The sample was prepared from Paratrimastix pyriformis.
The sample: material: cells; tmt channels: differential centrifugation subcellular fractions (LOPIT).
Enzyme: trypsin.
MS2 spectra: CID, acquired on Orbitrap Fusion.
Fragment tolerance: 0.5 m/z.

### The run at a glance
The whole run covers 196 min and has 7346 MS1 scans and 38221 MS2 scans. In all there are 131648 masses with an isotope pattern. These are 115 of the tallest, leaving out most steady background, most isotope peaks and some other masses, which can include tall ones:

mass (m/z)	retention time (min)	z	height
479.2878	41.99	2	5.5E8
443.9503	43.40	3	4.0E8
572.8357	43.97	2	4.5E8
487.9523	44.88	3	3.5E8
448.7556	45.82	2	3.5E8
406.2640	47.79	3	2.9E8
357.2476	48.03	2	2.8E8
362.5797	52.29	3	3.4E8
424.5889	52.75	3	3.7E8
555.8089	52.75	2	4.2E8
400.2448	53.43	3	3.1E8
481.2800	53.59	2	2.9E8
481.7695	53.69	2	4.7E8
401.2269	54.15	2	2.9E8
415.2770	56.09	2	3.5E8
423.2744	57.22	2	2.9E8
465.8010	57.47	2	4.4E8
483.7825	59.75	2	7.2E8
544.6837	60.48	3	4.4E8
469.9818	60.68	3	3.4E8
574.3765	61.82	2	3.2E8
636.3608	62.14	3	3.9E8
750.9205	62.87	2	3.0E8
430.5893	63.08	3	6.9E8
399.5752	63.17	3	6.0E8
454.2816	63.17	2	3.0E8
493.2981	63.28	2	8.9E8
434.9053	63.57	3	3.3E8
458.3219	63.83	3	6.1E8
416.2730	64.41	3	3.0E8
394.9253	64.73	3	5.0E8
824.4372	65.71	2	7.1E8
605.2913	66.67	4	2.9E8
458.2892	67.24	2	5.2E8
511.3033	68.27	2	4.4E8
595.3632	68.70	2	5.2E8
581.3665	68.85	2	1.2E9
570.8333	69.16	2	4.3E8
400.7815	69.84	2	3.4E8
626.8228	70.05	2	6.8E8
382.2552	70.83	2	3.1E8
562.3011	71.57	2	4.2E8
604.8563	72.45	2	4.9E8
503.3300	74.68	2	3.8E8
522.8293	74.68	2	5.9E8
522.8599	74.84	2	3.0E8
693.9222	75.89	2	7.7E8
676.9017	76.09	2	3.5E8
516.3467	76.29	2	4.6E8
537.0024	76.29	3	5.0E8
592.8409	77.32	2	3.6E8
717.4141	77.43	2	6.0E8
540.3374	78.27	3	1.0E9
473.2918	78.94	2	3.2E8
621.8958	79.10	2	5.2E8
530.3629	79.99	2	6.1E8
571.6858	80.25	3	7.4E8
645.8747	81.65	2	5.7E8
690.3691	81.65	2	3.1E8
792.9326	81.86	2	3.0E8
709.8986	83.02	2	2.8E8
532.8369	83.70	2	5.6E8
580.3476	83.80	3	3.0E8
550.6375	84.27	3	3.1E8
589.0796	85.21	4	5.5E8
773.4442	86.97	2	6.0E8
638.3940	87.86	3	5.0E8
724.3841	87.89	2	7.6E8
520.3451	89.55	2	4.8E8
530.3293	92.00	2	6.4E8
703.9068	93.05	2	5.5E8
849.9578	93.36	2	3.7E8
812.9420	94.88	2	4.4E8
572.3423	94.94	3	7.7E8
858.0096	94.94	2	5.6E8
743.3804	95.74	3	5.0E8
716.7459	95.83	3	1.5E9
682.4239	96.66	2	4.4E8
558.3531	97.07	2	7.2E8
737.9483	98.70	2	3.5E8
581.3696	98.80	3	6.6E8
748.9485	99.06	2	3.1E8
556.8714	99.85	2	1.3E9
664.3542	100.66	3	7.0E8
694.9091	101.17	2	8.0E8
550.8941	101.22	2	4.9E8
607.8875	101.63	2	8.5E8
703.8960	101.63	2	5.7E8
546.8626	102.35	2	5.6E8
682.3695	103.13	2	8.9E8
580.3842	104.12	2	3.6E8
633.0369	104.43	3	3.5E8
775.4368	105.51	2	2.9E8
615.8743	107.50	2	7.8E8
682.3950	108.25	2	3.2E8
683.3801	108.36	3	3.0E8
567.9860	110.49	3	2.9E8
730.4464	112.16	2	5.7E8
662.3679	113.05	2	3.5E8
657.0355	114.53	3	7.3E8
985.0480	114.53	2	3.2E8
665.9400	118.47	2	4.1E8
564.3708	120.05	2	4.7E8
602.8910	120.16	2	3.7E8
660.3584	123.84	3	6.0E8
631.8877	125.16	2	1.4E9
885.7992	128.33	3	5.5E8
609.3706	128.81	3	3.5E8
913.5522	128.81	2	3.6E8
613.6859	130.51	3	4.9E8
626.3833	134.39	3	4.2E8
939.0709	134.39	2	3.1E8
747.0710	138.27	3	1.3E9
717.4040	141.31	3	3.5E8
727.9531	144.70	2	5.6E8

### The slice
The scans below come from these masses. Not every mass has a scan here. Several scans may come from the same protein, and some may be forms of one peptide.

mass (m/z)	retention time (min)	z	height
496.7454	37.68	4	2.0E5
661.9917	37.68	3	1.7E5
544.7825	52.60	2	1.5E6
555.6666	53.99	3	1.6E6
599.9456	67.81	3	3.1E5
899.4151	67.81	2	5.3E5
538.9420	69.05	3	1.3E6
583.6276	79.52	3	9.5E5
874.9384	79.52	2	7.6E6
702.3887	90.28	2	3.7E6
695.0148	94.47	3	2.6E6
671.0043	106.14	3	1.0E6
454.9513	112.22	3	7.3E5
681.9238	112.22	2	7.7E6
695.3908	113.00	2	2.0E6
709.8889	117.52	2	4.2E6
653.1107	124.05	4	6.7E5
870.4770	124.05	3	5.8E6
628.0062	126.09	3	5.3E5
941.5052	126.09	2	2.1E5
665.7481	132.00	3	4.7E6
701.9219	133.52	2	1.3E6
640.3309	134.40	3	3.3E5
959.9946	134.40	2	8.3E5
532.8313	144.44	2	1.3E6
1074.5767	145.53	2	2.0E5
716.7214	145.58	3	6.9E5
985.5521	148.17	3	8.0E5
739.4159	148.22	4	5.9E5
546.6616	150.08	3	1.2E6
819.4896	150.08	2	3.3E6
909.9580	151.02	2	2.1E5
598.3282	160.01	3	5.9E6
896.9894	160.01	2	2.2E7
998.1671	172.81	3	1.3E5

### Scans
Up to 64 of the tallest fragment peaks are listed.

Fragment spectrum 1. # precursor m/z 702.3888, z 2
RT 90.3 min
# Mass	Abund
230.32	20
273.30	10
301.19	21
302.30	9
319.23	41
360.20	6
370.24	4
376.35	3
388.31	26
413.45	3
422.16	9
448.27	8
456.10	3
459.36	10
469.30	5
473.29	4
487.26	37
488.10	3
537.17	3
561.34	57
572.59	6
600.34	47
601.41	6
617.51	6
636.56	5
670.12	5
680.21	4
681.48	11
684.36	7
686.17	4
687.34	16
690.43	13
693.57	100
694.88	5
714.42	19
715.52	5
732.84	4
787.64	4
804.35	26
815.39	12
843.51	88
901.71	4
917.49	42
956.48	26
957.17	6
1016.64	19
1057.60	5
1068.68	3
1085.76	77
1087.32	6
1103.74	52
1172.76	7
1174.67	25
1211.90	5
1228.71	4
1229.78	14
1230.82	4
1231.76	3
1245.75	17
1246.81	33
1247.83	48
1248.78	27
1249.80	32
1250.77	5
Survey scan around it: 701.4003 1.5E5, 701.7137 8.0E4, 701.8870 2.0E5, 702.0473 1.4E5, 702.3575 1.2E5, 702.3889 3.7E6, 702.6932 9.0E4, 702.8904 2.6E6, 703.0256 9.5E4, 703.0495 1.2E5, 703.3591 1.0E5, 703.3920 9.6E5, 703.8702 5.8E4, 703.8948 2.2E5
Interpreted peaks: y3 at 319.23; y4 at 448.27; y5 at 561.34; y6 at 690.43; y7 at 804.35; y8 at 917.49; y9 at 1016.64; y10 at 1103.74; b1 at 301.19; b2 at 388.31; b3 at 487.26; b4 at 600.34; b5 at 714.42; b6 at 843.51; b7 at 956.48; b8 at 1085.76; b9 at 1172.76; b10 at 1229.78; b2-H2O at 370.24; b3-H2O at 469.30; b8-NH3 at 1068.68; a1 at 273.30; a2 at 360.20; a3 at 459.36; a4 at 572.59; a8 at 1057.60; parent-H2O^2 at 693.57; b3 M+1 at 488.10; b4 M+1 at 601.41; b5 M+1 at 715.52; b10 M+1 at 1230.82
Putative IDs:
1. (+229.16)-ASVINELESGR, 0.99
Protein: Transcription factor MBF1 (PAPYR_9064, A0ABQ8UAS5)

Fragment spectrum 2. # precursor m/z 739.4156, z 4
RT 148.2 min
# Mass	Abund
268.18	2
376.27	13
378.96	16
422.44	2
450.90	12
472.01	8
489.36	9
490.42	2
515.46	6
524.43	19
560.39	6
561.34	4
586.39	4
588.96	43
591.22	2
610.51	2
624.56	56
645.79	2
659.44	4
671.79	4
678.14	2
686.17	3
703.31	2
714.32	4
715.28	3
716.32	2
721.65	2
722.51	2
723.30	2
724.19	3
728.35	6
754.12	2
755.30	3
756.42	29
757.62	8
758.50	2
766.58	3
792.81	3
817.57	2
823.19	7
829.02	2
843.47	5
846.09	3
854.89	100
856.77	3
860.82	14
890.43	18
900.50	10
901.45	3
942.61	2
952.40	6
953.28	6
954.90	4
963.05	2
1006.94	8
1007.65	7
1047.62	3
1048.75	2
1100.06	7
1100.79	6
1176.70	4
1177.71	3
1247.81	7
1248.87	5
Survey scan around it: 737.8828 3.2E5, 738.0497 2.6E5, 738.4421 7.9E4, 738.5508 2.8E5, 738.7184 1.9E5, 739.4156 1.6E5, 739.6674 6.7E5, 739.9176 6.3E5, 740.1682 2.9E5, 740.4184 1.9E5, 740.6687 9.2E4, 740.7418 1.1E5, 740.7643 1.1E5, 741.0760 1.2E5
Interpreted peaks: y1 at 376.27; y2 at 489.36; y3 at 560.39; y4 at 659.44; y5 at 756.42; y5^2 at 378.96; y6 at 942.61; y6^2 at 472.01; y14^2 at 854.89; y15^2 at 890.43; b3 at 515.46; b4 at 586.39; b6 at 843.47; b7 at 900.50; b7^2 at 450.90; b8^2 at 524.43; b9^2 at 588.96; b10^2 at 624.56; b18^2 at 1006.94; b19^2 at 1100.06; y2 M+1 at 490.42; y5 M+1 at 757.62; b7 M+1 at 901.45
Putative IDs:
1. (+229.16)-ATIAQEGFEAPTPIQSAAWPVALK(+229.16), 0.99
Protein: RNA helicase (PAPYR_6959, A0ABQ8UH38)

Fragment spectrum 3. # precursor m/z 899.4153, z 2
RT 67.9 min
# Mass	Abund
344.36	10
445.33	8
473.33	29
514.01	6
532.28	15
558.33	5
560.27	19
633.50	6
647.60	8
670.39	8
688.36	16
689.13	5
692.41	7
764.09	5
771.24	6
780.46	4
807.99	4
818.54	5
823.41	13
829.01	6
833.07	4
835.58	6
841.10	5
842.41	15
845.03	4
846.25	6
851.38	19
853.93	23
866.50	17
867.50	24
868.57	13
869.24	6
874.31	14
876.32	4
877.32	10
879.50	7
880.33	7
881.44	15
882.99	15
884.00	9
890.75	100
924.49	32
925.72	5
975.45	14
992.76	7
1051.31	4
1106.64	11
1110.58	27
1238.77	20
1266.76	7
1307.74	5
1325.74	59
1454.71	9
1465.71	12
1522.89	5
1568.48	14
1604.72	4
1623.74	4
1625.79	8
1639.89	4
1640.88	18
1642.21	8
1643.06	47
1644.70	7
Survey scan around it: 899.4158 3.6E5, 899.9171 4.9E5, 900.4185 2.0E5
Interpreted peaks: y6 at 692.41; y7 at 823.41; y8 at 924.49; y9 at 1110.58; y10 at 1238.77; y11 at 1325.74; y12 at 1454.71; b1 at 344.36; b2 at 473.33; b3 at 560.27; b4 at 688.36; b5 at 874.31; b6 at 975.45; b7 at 1106.64; b8 at 1266.76; b10 at 1465.71; b11 at 1522.89; b12 at 1623.74; y11-H2O at 1307.74; b4-H2O at 670.39; a2 at 445.33; y5 or a3 at 532.28; parent-H2O^2 at 890.75
Putative IDs:
1. (+229.16)-NESQWTMC(+57.02)AQGTR, 0.99
Protein: Uncharacterized protein (PAPYR_9220, A0ABQ8U8U3)

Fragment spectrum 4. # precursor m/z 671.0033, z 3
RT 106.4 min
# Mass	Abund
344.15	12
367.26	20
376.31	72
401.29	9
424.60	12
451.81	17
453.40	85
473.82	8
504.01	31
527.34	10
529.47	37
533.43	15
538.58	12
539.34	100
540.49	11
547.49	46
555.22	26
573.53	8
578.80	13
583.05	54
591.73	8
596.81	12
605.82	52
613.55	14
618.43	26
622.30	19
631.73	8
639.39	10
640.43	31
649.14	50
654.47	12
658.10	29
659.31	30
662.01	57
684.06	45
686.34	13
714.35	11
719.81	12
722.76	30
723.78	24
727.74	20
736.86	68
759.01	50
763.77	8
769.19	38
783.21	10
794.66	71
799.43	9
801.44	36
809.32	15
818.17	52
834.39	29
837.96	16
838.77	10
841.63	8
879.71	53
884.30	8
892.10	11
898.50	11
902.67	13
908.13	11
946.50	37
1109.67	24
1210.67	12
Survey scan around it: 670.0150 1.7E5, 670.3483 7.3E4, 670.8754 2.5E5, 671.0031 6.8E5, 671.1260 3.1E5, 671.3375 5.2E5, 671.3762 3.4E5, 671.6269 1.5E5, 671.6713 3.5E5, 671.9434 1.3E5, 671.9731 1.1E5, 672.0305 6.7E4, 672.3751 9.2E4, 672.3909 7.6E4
Interpreted peaks: y1 at 376.31; y2 at 539.34; y3 at 686.34; y4 at 801.44; y4^2 at 401.29; y5 at 902.67; y5^2 at 451.81; y6^2 at 533.43; y9^2 at 719.81; b3 at 573.53; b6 at 946.50; b6^2 at 473.82; b7 at 1109.67; b8 at 1210.67; b8^2 at 605.82; b10^2 at 736.86; y5-H2O at 884.30; b5-H2O at 799.43; b8-H2O^2 at 596.81; b9-H2O^2 at 654.47; b7^2 or b3-H2O at 555.22; y2 M+1 at 540.49
Putative IDs:
1. (+229.16)-EITDEEYTN(+0.98)FYK(+229.16), 0.99
Protein: Endoplasmin (PAPYR_2601, A0ABQ8UPP2)

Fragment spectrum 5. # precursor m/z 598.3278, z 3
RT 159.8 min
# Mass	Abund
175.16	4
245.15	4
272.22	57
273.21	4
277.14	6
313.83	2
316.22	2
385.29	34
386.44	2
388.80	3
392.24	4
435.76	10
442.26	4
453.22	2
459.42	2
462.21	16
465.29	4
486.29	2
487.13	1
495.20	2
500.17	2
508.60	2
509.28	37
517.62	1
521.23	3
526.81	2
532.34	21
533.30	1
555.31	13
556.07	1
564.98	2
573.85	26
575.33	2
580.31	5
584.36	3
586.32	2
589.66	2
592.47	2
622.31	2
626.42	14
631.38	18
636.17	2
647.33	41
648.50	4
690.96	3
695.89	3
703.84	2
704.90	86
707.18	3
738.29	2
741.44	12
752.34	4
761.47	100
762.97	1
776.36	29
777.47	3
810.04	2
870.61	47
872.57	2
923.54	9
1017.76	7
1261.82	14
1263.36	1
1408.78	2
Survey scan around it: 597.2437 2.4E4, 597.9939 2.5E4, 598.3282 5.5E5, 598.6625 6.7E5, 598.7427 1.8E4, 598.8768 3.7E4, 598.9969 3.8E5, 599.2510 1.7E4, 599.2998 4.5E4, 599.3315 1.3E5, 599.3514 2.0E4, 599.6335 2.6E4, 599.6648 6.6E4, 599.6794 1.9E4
Interpreted peaks: y1 at 175.16; y2 at 272.22; y3 at 385.29; y4 at 532.34; y5 at 647.33; y6 at 776.36; y6^2 at 388.80; y7 at 923.54; y7^2 at 462.21; y8^2 at 526.81; y9^2 at 584.36; b2 at 442.26; b3 at 555.31; b4 at 626.42; b5 at 741.44; b6 at 870.61; b6^2 at 435.76; b7 at 1017.76; b7^2 at 509.28; b8^2 at 573.85; b9 at 1261.82; b9^2 at 631.38; b10 at 1408.78; b10^2 at 704.90; b11^2 at 761.47; b12^2 at 810.04; y9-H2O^2 at 575.33; b8-H2O^2 at 564.98; b9-H2O^2 at 622.31; b10-H2O^2 at 695.89; b11-H2O^2 at 752.34; y3 M+1 at 386.44; y4 M+1 at 533.30; y5 M+1 at 648.50; y6 M+1 at 777.47
Putative IDs:
1. (+229.16)-VLIADEFEDFLPR, 0.99
Protein: Endoplasmin (PAPYR_2601, A0ABQ8UPP2)

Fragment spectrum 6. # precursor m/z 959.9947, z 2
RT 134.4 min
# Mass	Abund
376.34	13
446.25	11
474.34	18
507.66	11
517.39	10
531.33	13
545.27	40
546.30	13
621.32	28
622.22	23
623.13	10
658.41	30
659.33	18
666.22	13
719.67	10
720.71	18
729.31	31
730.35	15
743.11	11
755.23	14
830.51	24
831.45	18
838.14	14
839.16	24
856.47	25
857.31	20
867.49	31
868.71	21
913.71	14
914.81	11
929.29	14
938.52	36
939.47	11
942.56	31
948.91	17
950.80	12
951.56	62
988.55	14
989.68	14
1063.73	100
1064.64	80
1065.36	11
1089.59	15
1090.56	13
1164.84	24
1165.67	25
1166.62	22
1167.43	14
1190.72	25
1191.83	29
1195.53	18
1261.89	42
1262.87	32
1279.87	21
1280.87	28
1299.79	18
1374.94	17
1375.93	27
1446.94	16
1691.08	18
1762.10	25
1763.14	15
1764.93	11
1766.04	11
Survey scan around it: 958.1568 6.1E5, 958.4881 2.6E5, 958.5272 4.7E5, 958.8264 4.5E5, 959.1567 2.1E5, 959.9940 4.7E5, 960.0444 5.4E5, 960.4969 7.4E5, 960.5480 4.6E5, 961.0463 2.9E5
Interpreted peaks: y1 at 376.34; y3 at 621.32; y4 at 720.71; y5 at 867.49; y7 at 1063.73; y8 at 1164.84; y9 at 1279.87; b6 at 755.23; b7 at 856.47; y10-H2O at 1374.94; y10-NH3 at 1375.93; y7 M+1 at 1064.64
Putative IDs:
1. YSEFLDTPVFVNMK(+229.16), 0.99
Protein: Endoplasmin (PAPYR_2601, A0ABQ8UPP2)

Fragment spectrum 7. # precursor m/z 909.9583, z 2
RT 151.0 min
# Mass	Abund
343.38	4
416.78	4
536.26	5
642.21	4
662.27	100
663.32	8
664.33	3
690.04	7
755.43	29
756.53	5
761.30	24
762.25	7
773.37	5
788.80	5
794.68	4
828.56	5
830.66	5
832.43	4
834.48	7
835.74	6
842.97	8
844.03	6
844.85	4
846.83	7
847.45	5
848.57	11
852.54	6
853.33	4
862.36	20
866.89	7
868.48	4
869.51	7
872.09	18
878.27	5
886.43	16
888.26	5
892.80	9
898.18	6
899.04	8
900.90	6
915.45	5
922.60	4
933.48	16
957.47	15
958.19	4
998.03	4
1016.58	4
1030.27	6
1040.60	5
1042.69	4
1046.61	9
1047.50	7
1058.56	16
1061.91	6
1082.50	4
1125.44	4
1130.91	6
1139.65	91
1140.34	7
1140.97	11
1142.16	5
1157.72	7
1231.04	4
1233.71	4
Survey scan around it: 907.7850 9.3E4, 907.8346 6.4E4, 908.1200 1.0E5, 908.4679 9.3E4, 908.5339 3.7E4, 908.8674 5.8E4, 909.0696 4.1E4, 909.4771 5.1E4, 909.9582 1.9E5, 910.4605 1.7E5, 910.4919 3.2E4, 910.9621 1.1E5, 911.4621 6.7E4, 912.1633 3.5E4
Interpreted peaks: y5 at 662.27; y6 at 761.30; y7 at 862.36; y8 at 933.48; y9 at 1046.61; b7 at 773.37; b8 at 886.43; b9 at 957.47; b10 at 1058.56; b11 at 1157.72; y8-H2O at 915.45; b6-H2O at 642.21; b7-H2O at 755.43; b8-H2O at 868.48; b8-NH3 at 869.51; b10-H2O at 1040.60; b11-H2O at 1139.65; y5 M+1 at 663.32; b7-H2O M+1 at 756.53; y6 M+1 at 762.25; y9 M+1 at 1047.50
Putative IDs:
1. (+42.01)-SANPFTIIATVPNM(+15.99)ER, 0.90
Protein: Pyruvate kinase (PAPYR_2886, A0ABQ8UQU1)

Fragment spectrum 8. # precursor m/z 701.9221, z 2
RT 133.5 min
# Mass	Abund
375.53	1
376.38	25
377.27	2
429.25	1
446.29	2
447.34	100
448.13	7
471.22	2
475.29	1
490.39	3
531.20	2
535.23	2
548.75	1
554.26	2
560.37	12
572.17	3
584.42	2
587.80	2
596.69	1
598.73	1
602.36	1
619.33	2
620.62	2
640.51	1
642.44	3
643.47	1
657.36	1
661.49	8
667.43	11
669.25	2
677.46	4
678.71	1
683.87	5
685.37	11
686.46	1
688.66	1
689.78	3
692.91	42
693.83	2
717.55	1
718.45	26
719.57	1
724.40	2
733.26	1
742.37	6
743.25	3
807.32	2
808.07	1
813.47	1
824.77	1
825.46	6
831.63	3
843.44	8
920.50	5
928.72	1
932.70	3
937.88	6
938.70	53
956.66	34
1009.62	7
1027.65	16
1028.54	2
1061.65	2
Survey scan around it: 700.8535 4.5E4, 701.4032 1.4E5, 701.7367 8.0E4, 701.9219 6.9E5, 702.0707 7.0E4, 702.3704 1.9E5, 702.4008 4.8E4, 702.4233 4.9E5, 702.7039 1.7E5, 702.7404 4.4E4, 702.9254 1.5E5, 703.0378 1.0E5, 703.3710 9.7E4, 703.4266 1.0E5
Interpreted peaks: y1 at 376.38; y2 at 447.34; y3 at 560.37; y4 at 661.49; y5 at 718.45; y6 at 831.63; y7 at 932.70; b4 at 471.22; b5 at 572.17; b6 at 685.37; b7 at 742.37; b8 at 843.44; b9 at 956.66; b10 at 1027.65; b6-H2O at 667.43; b8-H2O at 825.46; b10-H2O at 1009.62; parent-H2O^2 at 692.91; y1 M+1 at 377.27; b6 M+1 at 686.46; y5 M+1 at 719.57; b7 M+1 at 743.25; b10 M+1 at 1028.54
Putative IDs:
1. DLIETLGTIAK(+229.16), 0.99
Protein: Endoplasmin (PAPYR_2601, A0ABQ8UPP2)

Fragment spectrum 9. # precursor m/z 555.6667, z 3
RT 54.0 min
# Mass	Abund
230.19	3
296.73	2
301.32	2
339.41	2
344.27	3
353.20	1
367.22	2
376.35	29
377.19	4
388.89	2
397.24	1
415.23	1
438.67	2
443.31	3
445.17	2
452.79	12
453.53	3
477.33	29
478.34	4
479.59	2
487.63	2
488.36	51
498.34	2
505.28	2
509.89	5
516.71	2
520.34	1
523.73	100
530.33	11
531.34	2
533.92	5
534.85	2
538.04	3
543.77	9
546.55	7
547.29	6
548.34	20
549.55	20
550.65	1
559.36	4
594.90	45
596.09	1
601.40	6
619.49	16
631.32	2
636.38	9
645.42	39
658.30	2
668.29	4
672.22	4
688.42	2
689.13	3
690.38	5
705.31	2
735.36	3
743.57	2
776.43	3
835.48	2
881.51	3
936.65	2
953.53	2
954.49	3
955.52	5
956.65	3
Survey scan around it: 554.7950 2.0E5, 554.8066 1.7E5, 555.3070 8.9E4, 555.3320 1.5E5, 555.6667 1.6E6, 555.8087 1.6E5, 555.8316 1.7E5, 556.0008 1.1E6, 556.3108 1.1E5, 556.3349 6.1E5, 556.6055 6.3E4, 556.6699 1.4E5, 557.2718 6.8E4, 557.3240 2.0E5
Interpreted peaks: y1 at 376.35; y2 at 477.33; y3 at 548.34; y4 at 619.49; y5 at 690.38; b1 at 367.22; b5 at 776.43; b6^2 at 452.79; b7^2 at 488.36; b8^2 at 523.73; b9^2 at 559.36; b10^2 at 594.90; b11^2 at 645.42; y3-H2O at 530.33; b4-NH3 at 688.42; b11-H2O^2 at 636.38; y1 M+1 at 377.19; y2 M+1 at 478.34; y3-H2O M+1 at 531.34
Putative IDs:
1. (+229.16)-HPQLAQAAAATK(+229.16), 0.99
Protein: Phospholipase A-2-activating protein (PAPYR_5636, A0ABQ8UKC3)

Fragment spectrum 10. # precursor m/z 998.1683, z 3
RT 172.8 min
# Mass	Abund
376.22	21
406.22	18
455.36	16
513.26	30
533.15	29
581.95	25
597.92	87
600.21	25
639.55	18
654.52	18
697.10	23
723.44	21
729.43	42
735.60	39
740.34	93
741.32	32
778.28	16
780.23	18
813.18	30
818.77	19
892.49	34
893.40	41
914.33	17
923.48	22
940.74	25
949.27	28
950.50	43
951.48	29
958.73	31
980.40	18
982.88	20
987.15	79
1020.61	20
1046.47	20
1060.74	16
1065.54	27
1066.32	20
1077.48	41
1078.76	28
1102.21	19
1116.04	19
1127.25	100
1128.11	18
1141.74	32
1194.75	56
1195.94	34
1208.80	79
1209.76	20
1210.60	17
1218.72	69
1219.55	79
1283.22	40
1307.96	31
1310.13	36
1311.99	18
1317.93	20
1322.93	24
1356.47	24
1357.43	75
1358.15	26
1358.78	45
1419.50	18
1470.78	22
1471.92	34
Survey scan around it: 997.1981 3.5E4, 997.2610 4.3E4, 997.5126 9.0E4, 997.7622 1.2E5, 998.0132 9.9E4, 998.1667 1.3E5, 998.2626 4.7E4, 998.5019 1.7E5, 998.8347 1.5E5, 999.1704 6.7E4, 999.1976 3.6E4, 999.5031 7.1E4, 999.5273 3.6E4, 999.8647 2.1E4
Interpreted peaks: y1 at 376.22; y2 at 513.26; y3 at 600.21; y4 at 729.43; y5 at 892.49; y6 at 1020.61; y7 at 1077.48; y8 at 1208.80; y9^2 at 654.52; y12^2 at 818.77; y16^2 at 1078.76; y17^2 at 1127.25; b4 at 740.34; b6 at 950.50; b7 at 1065.54; b8 at 1194.75; b9 at 1357.43; b10 at 1470.78; b13^2 at 893.40; b14^2 at 958.73; b15^2 at 987.15; b4 M+1 at 741.32; b6 M+1 at 951.48; b8 M+1 at 1195.94; y8 M+1 at 1209.76
Putative IDs:
1. (+229.16)-FFTDPLDEYLSQVMGQYESHK(+229.16), 0.99
Protein: Endoplasmin (PAPYR_2601, A0ABQ8UPP2)

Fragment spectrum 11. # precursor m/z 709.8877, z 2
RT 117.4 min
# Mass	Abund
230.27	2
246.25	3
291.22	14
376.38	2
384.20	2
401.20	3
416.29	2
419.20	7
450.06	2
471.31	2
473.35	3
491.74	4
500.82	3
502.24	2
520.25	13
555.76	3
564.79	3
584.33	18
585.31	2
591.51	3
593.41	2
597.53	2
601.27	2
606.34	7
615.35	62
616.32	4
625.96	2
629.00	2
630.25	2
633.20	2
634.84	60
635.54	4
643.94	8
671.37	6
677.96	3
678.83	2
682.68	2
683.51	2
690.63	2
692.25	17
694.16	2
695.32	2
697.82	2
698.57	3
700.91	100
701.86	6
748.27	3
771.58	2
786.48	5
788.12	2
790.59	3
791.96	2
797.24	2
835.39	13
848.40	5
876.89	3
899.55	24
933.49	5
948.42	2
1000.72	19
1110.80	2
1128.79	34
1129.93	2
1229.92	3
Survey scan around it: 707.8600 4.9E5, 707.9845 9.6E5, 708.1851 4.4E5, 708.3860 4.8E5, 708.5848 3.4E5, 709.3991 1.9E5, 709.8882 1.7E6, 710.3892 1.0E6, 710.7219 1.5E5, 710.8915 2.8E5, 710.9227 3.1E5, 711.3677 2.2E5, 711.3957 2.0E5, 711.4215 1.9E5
Interpreted peaks: y3 at 291.22; y4 at 419.20; y5 at 520.25; y6 at 633.20; y7 at 748.27; y8 at 835.39; y9 at 948.42; b2 at 471.31; b3 at 584.33; b4 at 671.37; b5 at 786.48; b6 at 899.55; b7 at 1000.72; b8 at 1128.79; y4-H2O at 401.20; y5-H2O at 502.24; b8-H2O at 1110.80; parent-H2O^2 at 700.91; b3 M+1 at 585.31; b8 M+1 at 1129.93
Putative IDs:
1. (+229.16)-QLISDLTQTGN, 0.99
Protein: Uncharacterized protein (PAPYR_9220, A0ABQ8U8U3)

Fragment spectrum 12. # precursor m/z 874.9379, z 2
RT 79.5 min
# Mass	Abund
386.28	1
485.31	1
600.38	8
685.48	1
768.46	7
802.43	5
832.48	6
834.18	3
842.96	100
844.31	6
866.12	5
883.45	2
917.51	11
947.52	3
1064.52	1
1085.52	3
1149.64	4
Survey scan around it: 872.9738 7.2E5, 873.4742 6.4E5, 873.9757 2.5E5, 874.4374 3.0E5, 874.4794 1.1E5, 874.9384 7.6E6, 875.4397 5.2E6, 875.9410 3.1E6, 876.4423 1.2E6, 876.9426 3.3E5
Interpreted peaks: y6 at 685.48; y7 at 832.48; y8 at 947.52; y10 at 1149.64; b2 at 386.28; b3 at 485.31; b4 at 600.38; b6 at 802.43; b7 at 917.51; b8 at 1064.52; parent-H2O^2 at 866.12
Putative IDs:
1. (+229.16)-GVVDSDDM(+15.99)PLNVSR, 0.90
Protein: Endoplasmin (PAPYR_2601, A0ABQ8UPP2)

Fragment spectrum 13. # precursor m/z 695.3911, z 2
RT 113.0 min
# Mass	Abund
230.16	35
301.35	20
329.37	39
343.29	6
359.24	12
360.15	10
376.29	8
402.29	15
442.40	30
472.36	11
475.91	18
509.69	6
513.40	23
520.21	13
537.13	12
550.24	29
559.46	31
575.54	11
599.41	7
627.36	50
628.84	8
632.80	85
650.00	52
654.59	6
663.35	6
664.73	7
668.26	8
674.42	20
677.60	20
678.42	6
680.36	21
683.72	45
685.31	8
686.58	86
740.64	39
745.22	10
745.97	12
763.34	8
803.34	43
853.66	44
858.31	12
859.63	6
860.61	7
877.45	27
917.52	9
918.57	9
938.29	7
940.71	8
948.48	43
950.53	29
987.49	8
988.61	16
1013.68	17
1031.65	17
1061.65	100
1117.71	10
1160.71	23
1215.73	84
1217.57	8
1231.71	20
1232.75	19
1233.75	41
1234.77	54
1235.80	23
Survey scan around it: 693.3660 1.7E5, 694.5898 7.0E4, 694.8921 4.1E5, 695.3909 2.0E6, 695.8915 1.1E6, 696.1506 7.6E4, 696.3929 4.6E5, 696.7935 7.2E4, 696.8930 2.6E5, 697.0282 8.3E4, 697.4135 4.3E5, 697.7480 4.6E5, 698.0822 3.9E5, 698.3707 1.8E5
Interpreted peaks: y4 at 537.13; y6 at 763.34; y7 at 877.45; y8 at 948.48; y9 at 1061.65; b1 at 329.37; b2 at 442.40; b3 at 513.40; b4 at 627.36; b5 at 740.64; b6 at 853.66; b7 at 1013.68; b9 at 1215.73; y3-H2O at 359.24; y4-NH3 at 520.21; a1 at 301.35; a4 at 599.41; parent-H2O^2 at 686.58
Putative IDs:
1. (+229.16)-VLANLLC(+57.02)SDR, 0.99
Protein: Phospholipase A-2-activating protein (PAPYR_5636, A0ABQ8UKC3)

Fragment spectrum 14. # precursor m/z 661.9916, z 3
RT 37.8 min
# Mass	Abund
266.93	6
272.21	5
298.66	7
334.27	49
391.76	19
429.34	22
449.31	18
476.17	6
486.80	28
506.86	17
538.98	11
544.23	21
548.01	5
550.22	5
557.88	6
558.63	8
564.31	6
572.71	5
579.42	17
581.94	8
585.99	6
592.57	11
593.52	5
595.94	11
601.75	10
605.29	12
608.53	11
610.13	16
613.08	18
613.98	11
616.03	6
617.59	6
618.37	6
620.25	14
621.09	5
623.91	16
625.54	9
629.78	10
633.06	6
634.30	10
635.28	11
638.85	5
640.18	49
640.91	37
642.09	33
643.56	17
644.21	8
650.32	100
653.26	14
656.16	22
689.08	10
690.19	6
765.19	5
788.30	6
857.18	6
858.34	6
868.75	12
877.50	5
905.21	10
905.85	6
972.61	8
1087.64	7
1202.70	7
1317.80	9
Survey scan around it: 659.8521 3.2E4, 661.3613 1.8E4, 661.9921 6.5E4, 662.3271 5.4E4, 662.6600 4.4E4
Interpreted peaks: y2 at 272.21; y5^2 at 298.66; y6^2 at 334.27; y7^2 at 391.76; y8^2 at 449.31; y9^2 at 506.86; y10^2 at 564.31; b5^2 at 429.34; b6 at 972.61; b6^2 at 486.80; b7 at 1087.64; b7^2 at 544.23; b8 at 1202.70; b8^2 at 601.75; b9 at 1317.80; y5-NH3 at 579.42; b9-H2O^2 or y6-NH3 at 650.32; parent-H2O^3 at 656.16
Putative IDs:
1. (+229.16)-RLENDDDDDAPARPR, 0.95
Protein: Transcription factor MBF1 (PAPYR_9064, A0ABQ8UAS5)

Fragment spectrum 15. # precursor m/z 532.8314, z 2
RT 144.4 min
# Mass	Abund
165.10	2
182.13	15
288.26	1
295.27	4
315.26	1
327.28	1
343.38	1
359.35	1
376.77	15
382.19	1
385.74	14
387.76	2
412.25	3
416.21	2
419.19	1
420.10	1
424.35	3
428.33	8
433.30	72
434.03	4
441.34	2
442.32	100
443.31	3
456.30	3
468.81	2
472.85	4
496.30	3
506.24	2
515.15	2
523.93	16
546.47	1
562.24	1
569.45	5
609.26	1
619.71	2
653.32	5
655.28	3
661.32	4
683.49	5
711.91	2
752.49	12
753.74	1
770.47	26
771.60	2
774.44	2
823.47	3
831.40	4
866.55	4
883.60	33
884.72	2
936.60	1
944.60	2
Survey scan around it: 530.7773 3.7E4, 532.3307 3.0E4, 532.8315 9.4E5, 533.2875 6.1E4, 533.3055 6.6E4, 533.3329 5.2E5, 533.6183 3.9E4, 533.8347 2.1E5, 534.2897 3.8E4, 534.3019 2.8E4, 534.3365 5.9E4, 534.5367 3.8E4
Interpreted peaks: y1 at 182.13; y2 at 295.27; y4 at 496.30; b2 at 456.30; b3 at 569.45; b4 at 683.49; b5 at 770.47; b6 at 883.60; b5-H2O at 752.49; b6-NH3 at 866.55; a2 at 428.33; parent-H2O^2 at 523.93; b5 M+1 at 771.60; b6 M+1 at 884.72
Putative IDs:
1. (+229.16)-LIINSLY, 0.99
Protein: Endoplasmin (PAPYR_2601, A0ABQ8UPP2)

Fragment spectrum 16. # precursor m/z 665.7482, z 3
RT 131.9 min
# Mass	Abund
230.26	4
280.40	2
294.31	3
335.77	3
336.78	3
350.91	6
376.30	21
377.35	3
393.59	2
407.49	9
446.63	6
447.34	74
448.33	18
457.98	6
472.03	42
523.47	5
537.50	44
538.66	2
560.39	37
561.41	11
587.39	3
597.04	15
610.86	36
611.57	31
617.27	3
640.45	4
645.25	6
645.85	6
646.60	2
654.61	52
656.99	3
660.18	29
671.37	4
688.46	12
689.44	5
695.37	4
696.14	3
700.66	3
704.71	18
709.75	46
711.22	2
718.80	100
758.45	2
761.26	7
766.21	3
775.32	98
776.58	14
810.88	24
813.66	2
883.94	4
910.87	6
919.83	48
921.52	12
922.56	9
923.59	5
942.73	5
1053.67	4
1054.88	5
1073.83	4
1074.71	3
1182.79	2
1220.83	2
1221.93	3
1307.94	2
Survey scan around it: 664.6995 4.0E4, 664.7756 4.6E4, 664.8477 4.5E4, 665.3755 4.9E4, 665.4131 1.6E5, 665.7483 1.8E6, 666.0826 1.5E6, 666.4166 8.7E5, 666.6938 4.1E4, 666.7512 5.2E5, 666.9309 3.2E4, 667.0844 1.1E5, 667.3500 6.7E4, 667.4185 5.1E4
Interpreted peaks: y1 at 376.30; y2 at 447.34; y3 at 560.39; y4 at 688.46; y7 at 1053.67; y10^2 at 704.71; b1 at 587.39; b1^2 at 294.31; b2 at 700.66; b2^2 at 350.91; b3 at 813.66; b3^2 at 407.49; b4 at 942.73; b4^2 at 472.03; b5 at 1073.83; b5^2 at 537.50; b6 at 1220.83; b6^2 at 610.86; b7^2 at 654.61; b8^2 at 718.80; b10^2 at 810.88; y5-NH3 at 758.45; b9^2 or y5 at 775.32; parent-H2O^3 at 660.18; y1 M+1 at 377.35; y2 M+1 at 448.33; y3 M+1 at 561.41; y4 M+1 at 689.44; b5 M+1 at 1074.71
Putative IDs:
1. (+229.16)-K(+229.16)ILEMFSQIAK(+229.16), 0.99
Protein: Endoplasmin (PAPYR_2601, A0ABQ8UPP2)

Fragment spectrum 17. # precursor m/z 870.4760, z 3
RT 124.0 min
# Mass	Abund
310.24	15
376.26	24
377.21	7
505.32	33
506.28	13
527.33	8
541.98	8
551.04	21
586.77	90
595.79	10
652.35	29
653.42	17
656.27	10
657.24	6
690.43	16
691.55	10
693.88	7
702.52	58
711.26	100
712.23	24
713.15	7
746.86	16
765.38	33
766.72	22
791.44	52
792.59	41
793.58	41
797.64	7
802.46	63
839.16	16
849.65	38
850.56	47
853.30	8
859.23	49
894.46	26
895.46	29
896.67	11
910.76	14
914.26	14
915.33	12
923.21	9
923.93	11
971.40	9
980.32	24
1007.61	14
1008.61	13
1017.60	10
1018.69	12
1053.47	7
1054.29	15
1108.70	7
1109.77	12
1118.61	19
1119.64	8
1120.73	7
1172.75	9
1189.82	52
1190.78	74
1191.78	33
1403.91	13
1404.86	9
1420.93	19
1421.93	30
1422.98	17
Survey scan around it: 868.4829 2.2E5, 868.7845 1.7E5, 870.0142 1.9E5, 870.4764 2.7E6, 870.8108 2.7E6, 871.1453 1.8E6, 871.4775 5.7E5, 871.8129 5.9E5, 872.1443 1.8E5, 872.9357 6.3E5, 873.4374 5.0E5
Interpreted peaks: y1 at 376.26; y2 at 505.32; y3 at 652.35; y4 at 765.38; y5 at 894.46; y6 at 1007.61; y10^2 at 711.26; y11^2 at 746.86; b3 at 527.33; b4 at 690.43; b5 at 791.44; b7 at 1017.60; b8 at 1118.61; b9^2 at 595.79; b15^2 at 923.21; b17^2 at 1053.47; b14-H2O^2 at 849.65; y1 M+1 at 377.21; y2 M+1 at 506.28; b8 M+1 at 1119.64
Putative IDs:
1. (+229.16)-AILYTPETAPTNTLELM(+15.99)EK(+229.16), 0.99
Protein: Endoplasmin (PAPYR_2601, A0ABQ8UPP2)

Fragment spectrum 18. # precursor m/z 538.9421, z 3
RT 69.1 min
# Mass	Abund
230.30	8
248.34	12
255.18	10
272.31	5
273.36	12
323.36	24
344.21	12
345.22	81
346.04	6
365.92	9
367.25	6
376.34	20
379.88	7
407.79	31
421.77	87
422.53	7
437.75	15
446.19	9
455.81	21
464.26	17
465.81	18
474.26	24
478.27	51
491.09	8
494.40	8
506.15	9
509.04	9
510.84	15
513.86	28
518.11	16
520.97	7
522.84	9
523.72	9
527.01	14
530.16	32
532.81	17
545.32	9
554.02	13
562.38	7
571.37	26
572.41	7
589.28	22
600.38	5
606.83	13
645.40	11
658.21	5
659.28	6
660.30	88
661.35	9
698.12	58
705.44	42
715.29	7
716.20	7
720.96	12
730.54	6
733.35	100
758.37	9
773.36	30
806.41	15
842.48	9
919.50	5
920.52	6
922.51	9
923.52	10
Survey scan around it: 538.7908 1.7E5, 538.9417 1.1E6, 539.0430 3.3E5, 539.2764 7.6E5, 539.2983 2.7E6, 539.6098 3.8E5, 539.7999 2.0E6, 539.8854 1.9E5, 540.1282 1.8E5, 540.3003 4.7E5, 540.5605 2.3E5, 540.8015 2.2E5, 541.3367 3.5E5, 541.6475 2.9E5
Interpreted peaks: y4 at 474.26; y5 at 589.28; y6 at 660.30; y7 at 773.36; y8^2 at 455.81; b2 at 446.19; b3 at 545.32; b4 at 705.44; b5 at 842.48; b5^2 at 421.77; b6^2 at 478.27; b7^2 at 513.86; b9^2 at 606.83; b11^2 at 720.96; b8-H2O^2 at 562.38; b8^2 or y5-H2O at 571.37; y6 M+1 at 661.35
Putative IDs:
1. (+229.16)-SEVC(+57.02)HLADAVER, 0.99
Protein: Pyruvate kinase (PAPYR_2886, A0ABQ8UQU1)

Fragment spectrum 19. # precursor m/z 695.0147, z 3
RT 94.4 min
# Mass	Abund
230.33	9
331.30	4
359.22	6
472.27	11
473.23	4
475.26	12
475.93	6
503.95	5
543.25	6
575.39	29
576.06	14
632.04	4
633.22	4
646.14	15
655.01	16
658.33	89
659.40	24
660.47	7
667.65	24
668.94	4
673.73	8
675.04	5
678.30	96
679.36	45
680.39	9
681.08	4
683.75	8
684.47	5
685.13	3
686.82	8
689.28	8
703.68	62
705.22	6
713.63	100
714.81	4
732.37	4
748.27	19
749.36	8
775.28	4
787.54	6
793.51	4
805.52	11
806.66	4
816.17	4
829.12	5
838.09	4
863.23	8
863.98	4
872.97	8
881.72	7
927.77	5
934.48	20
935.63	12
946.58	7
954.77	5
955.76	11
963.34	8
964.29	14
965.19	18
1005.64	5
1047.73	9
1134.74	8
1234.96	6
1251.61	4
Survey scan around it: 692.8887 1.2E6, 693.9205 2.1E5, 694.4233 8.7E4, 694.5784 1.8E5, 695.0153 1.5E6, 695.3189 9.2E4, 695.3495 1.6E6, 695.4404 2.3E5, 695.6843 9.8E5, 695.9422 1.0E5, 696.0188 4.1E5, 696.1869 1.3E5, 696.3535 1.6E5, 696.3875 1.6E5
Interpreted peaks: y6 at 678.30; y7 at 793.51; y8^2 at 475.26; y10^2 at 575.39; y12^2 at 713.63; b1 at 359.22; b2 at 472.27; b3 at 543.25; b4 at 658.33; b5 at 805.52; b6 at 934.48; b7 at 1005.64; b9^2 at 646.14; b10^2 at 703.68; b13^2 at 838.09; y7-H2O at 775.28; b2 M+1 at 473.23; b4 M+1 at 659.40; y6 M+1 at 679.36; b5 M+1 at 806.66; b6 M+1 at 935.63
Putative IDs:
1. (+229.16)-ELADFEAERDPATSFR, 0.99
Protein: Phospholipase A-2-activating protein (PAPYR_5636, A0ABQ8UKC3)

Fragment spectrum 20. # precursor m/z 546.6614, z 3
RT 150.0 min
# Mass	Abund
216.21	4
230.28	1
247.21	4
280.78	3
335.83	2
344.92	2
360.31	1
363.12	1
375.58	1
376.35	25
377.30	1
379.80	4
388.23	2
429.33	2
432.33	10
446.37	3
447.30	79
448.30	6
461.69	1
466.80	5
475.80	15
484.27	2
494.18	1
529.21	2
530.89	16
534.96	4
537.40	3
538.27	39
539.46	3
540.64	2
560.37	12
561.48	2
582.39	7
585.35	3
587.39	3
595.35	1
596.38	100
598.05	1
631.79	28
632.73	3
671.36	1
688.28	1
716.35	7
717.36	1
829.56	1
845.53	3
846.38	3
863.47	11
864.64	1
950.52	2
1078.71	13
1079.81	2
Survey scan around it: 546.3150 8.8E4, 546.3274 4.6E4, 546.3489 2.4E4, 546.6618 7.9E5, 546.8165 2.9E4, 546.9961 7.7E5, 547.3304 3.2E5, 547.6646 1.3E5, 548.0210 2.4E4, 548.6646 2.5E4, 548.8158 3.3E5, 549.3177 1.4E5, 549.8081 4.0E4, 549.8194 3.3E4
Compared with scan 16, the neutral mass is about 357.26 Da lighter. Recurring here: scan 16's y1, y2 and y3. Moved by the same mass, divided by the ion's charge: scan 16's b4 to 585.35 (b3 here), b5 to 716.35 (b4 here), b6 to 863.47 (b5 here), b6^2 to 432.33 (b5^2 here), b7^2 to 475.80 (b6^2 here).
Interpreted peaks: y1 at 376.35; y2 at 447.30; y3 at 560.37; y3^2 at 280.78; y4^2 at 344.92; y5^2 at 388.23; b3 at 585.35; b4 at 716.35; b5 at 863.47; b5^2 at 432.33; b6 at 950.52; b6^2 at 475.80; b7 at 1078.71; b8^2 at 596.38; b9^2 at 631.79; y2-H2O at 429.33; b5-H2O at 845.53; b6-H2O^2 at 466.80; b7-H2O^2 at 530.89; b8-H2O^2 at 587.39; y1 M+1 at 377.30; y2 M+1 at 448.30; y3 M+1 at 561.48; b4 M+1 at 717.36; b5 M+1 at 864.64; b7 M+1 at 1079.81
Putative IDs:
1. (+229.16)-ILEMFSQIAK(+229.16), 0.99
Protein: Endoplasmin (PAPYR_2601, A0ABQ8UPP2)

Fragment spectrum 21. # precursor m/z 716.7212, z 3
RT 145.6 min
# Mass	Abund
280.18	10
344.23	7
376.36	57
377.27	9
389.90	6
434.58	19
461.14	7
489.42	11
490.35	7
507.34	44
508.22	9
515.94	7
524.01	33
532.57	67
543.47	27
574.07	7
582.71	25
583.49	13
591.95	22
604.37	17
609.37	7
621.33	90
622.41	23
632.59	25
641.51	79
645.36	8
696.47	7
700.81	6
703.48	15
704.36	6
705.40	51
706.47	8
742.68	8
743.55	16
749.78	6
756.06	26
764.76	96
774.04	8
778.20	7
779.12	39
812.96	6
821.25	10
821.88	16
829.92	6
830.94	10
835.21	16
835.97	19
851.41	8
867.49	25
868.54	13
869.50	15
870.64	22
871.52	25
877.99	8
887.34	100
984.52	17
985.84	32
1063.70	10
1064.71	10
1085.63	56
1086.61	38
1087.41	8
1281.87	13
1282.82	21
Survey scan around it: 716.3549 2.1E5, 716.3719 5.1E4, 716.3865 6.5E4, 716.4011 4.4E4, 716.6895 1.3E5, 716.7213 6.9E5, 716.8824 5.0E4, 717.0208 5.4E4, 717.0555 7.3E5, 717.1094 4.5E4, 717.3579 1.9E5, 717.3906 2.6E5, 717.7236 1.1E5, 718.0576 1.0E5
Relative to scan 6, the neutral mass is about 229.17 Da heavier. Recurring here: scan 6's y1, y3, y5 and y7. Moved by the same mass: scan 6's b6 to 984.52, b7 to 1085.63.
Interpreted peaks: y1 at 376.36; y2 at 507.34; y3 at 621.33; y5 at 867.49; y5^2 at 434.58; y7 at 1063.70; y7^2 at 532.57; y12^2 at 835.21; b3 at 609.37; b5 at 869.50; b6 at 984.52; b7 at 1085.63; b7^2 at 543.47; b8^2 at 591.95; b9^2 at 641.51; b11^2 at 764.76; b12^2 at 821.88; b13^2 at 887.34; y3-NH3 at 604.37; y4-NH3 at 703.48; y8-H2O^2 at 574.07; b5-H2O at 851.41; y8^2 or b8-H2O^2 at 582.71; y1 M+1 at 377.27; y2 M+1 at 508.22; y3 M+1 at 622.41; y4-NH3 M+1 at 704.36; y5 M+1 at 868.54; b7 M+1 at 1086.61
Putative IDs:
1. (+229.16)-YSEFLDTPVFVNMK(+229.16), 0.99
Protein: Endoplasmin (PAPYR_2601, A0ABQ8UPP2)

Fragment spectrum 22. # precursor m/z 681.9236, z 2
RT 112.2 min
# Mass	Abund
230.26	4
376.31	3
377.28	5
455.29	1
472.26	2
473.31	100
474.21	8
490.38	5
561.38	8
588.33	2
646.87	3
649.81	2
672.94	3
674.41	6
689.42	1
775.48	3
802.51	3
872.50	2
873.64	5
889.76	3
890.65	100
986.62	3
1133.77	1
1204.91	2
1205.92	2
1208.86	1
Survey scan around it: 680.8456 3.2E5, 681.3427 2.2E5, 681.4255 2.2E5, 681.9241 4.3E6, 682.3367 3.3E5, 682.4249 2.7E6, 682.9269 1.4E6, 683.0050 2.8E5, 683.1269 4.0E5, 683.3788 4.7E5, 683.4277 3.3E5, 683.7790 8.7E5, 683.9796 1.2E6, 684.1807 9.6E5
Interpreted peaks: y1 at 376.31; y2 at 473.31; y3 at 588.33; y4 at 689.42; y5 at 802.51; y6 at 873.64; y7 at 986.62; b1 at 377.28; b2 at 490.38; b3 at 561.38; b4 at 674.41; b5 at 775.48; b6 at 890.65; y2-H2O at 455.29; b2-H2O at 472.26; b6-H2O at 872.50; parent-H2O^2 at 672.94; y2 M+1 at 474.21
Putative IDs:
1. (+229.16)-FLALTDPK(+229.16), 0.99
Protein: Endoplasmin (PAPYR_2601, A0ABQ8UPP2)

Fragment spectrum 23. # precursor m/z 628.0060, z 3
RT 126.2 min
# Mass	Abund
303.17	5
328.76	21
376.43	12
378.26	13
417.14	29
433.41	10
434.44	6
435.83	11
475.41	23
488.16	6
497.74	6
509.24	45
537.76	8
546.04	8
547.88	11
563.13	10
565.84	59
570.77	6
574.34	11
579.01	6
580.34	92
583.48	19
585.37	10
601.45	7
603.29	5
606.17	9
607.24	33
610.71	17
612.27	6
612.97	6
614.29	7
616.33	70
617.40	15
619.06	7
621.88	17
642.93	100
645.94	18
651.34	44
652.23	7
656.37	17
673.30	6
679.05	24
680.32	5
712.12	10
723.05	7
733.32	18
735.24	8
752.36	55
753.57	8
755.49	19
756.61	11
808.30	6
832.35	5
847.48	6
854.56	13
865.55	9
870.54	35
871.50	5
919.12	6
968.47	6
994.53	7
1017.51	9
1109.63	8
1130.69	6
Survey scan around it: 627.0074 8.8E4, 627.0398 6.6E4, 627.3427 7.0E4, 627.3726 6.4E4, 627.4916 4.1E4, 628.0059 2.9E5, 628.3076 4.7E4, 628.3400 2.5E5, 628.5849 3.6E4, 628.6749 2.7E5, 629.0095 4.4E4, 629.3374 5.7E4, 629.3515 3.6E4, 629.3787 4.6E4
Interpreted peaks: y2 at 303.17; y3 at 417.14; y4 at 580.34; y5 at 651.34; y6 at 752.36; y7 at 865.55; y7^2 at 433.41; b3 at 585.37; b4 at 656.37; b4^2 at 328.76; b5 at 755.49; b5^2 at 378.26; b6 at 870.54; b6^2 at 435.83; b7 at 1017.51; b7^2 at 509.24; b8 at 1130.69; b8^2 at 565.84; b9^2 at 616.33; b11^2 at 733.32; b13^2 at 854.56; y7-H2O at 847.48; y8-H2O at 994.53; y8-H2O^2 at 497.74; b9-H2O^2 at 607.24; b10-H2O^2 at 642.93; y5 M+1 at 652.23; b5 M+1 at 756.61; b6 M+1 at 871.50
Putative IDs:
1. (+229.16)-VQQAVDFLTAYNQR, 0.99
Protein: Pyruvate kinase (PAPYR_2886, A0ABQ8UQU1)

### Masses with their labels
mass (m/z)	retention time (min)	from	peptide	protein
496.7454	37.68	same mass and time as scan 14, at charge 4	(+229.16)-RLENDDDDDAPARPR	Transcription factor MBF1 (A0ABQ8UAS5)
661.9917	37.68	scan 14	(+229.16)-RLENDDDDDAPARPR	Transcription factor MBF1 (A0ABQ8UAS5)
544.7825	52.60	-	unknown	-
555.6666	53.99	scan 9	(+229.16)-HPQLAQAAAATK(+229.16)	Phospholipase A-2-activating protein (A0ABQ8UKC3)
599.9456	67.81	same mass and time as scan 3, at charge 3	(+229.16)-NESQWTMC(+57.02)AQGTR	Uncharacterized protein (A0ABQ8U8U3)
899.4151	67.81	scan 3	(+229.16)-NESQWTMC(+57.02)AQGTR	Uncharacterized protein (A0ABQ8U8U3)
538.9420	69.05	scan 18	(+229.16)-SEVC(+57.02)HLADAVER	Pyruvate kinase (A0ABQ8UQU1)
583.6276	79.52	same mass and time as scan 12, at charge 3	(+229.16)-GVVDSDDM(+15.99)PLNVSR	Endoplasmin (A0ABQ8UPP2)
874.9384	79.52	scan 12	(+229.16)-GVVDSDDM(+15.99)PLNVSR	Endoplasmin (A0ABQ8UPP2)
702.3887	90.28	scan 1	(+229.16)-ASVINELESGR	Transcription factor MBF1 (A0ABQ8UAS5)
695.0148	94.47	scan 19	(+229.16)-ELADFEAERDPATSFR	Phospholipase A-2-activating protein (A0ABQ8UKC3)
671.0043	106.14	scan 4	(+229.16)-EITDEEYTN(+0.98)FYK(+229.16)	Endoplasmin (A0ABQ8UPP2)
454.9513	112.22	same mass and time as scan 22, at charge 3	(+229.16)-FLALTDPK(+229.16)	Endoplasmin (A0ABQ8UPP2)
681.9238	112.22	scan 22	(+229.16)-FLALTDPK(+229.16)	Endoplasmin (A0ABQ8UPP2)
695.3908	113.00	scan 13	(+229.16)-VLANLLC(+57.02)SDR	Phospholipase A-2-activating protein (A0ABQ8UKC3)
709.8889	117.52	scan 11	(+229.16)-QLISDLTQTGN	Uncharacterized protein (A0ABQ8U8U3)
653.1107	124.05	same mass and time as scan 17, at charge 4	(+229.16)-AILYTPETAPTNTLELM(+15.99)EK(+229.16)	Endoplasmin (A0ABQ8UPP2)
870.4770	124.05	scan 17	(+229.16)-AILYTPETAPTNTLELM(+15.99)EK(+229.16)	Endoplasmin (A0ABQ8UPP2)
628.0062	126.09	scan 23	(+229.16)-VQQAVDFLTAYNQR	Pyruvate kinase (A0ABQ8UQU1)
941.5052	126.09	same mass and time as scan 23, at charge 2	(+229.16)-VQQAVDFLTAYNQR	Pyruvate kinase (A0ABQ8UQU1)
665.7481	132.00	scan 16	(+229.16)-K(+229.16)ILEMFSQIAK(+229.16)	Endoplasmin (A0ABQ8UPP2)
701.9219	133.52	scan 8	DLIETLGTIAK(+229.16)	Endoplasmin (A0ABQ8UPP2)
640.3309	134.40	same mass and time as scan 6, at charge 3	YSEFLDTPVFVNMK(+229.16)	Endoplasmin (A0ABQ8UPP2)
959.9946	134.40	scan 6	YSEFLDTPVFVNMK(+229.16)	Endoplasmin (A0ABQ8UPP2)
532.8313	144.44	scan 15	(+229.16)-LIINSLY	Endoplasmin (A0ABQ8UPP2)
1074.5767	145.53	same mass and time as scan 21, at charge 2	(+229.16)-YSEFLDTPVFVNMK(+229.16)	Endoplasmin (A0ABQ8UPP2)
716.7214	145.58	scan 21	(+229.16)-YSEFLDTPVFVNMK(+229.16)	Endoplasmin (A0ABQ8UPP2)
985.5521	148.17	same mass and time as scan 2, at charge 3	(+229.16)-ATIAQEGFEAPTPIQSAAWPVALK(+229.16)	RNA helicase (A0ABQ8UH38)
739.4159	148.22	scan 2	(+229.16)-ATIAQEGFEAPTPIQSAAWPVALK(+229.16)	RNA helicase (A0ABQ8UH38)
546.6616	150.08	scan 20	(+229.16)-ILEMFSQIAK(+229.16)	Endoplasmin (A0ABQ8UPP2)
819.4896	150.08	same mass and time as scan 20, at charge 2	(+229.16)-ILEMFSQIAK(+229.16)	Endoplasmin (A0ABQ8UPP2)
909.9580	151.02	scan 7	(+42.01)-SANPFTIIATVPNM(+15.99)ER	Pyruvate kinase (A0ABQ8UQU1)
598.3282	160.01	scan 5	(+229.16)-VLIADEFEDFLPR	Endoplasmin (A0ABQ8UPP2)
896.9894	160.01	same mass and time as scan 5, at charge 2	(+229.16)-VLIADEFEDFLPR	Endoplasmin (A0ABQ8UPP2)
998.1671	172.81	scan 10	(+229.16)-FFTDPLDEYLSQVMGQYESHK(+229.16)	Endoplasmin (A0ABQ8UPP2)

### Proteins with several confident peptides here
- Scans 1 and 14: 2 peptides of Transcription factor MBF1 (PAPYR_9064, A0ABQ8UAS5). These scans cover residues 75-89 and 121-131 of its 154 residues.
- Scans 3 and 11: 2 peptides of Uncharacterized protein (PAPYR_9220, A0ABQ8U8U3). These scans cover residues 13-23 and 75-87 of its 182 residues.
- Scans 4, 5, 6, 8, 10, 12, 15, 16, 17, 20, 21 and 22: 11 peptides of Endoplasmin (PAPYR_2601, A0ABQ8UPP2). These scans cover residues 40-46, 69-76, 112-122, 265-278, 353-364, 378-396, 407-419, 426-439, 458-468 and 561-581 of its 706 residues.
- Scans 7, 18 and 23: 3 peptides of Pyruvate kinase (PAPYR_2886, A0ABQ8UQU1). These scans cover residues 2-17, 41-54 and 297-308 of its 368 residues.
- Scans 9, 13 and 19: 3 peptides of Phospholipase A-2-activating protein (PAPYR_5636, A0ABQ8UKC3). These scans cover residues 693-702, 751-766 and 800-811 of its 824 residues.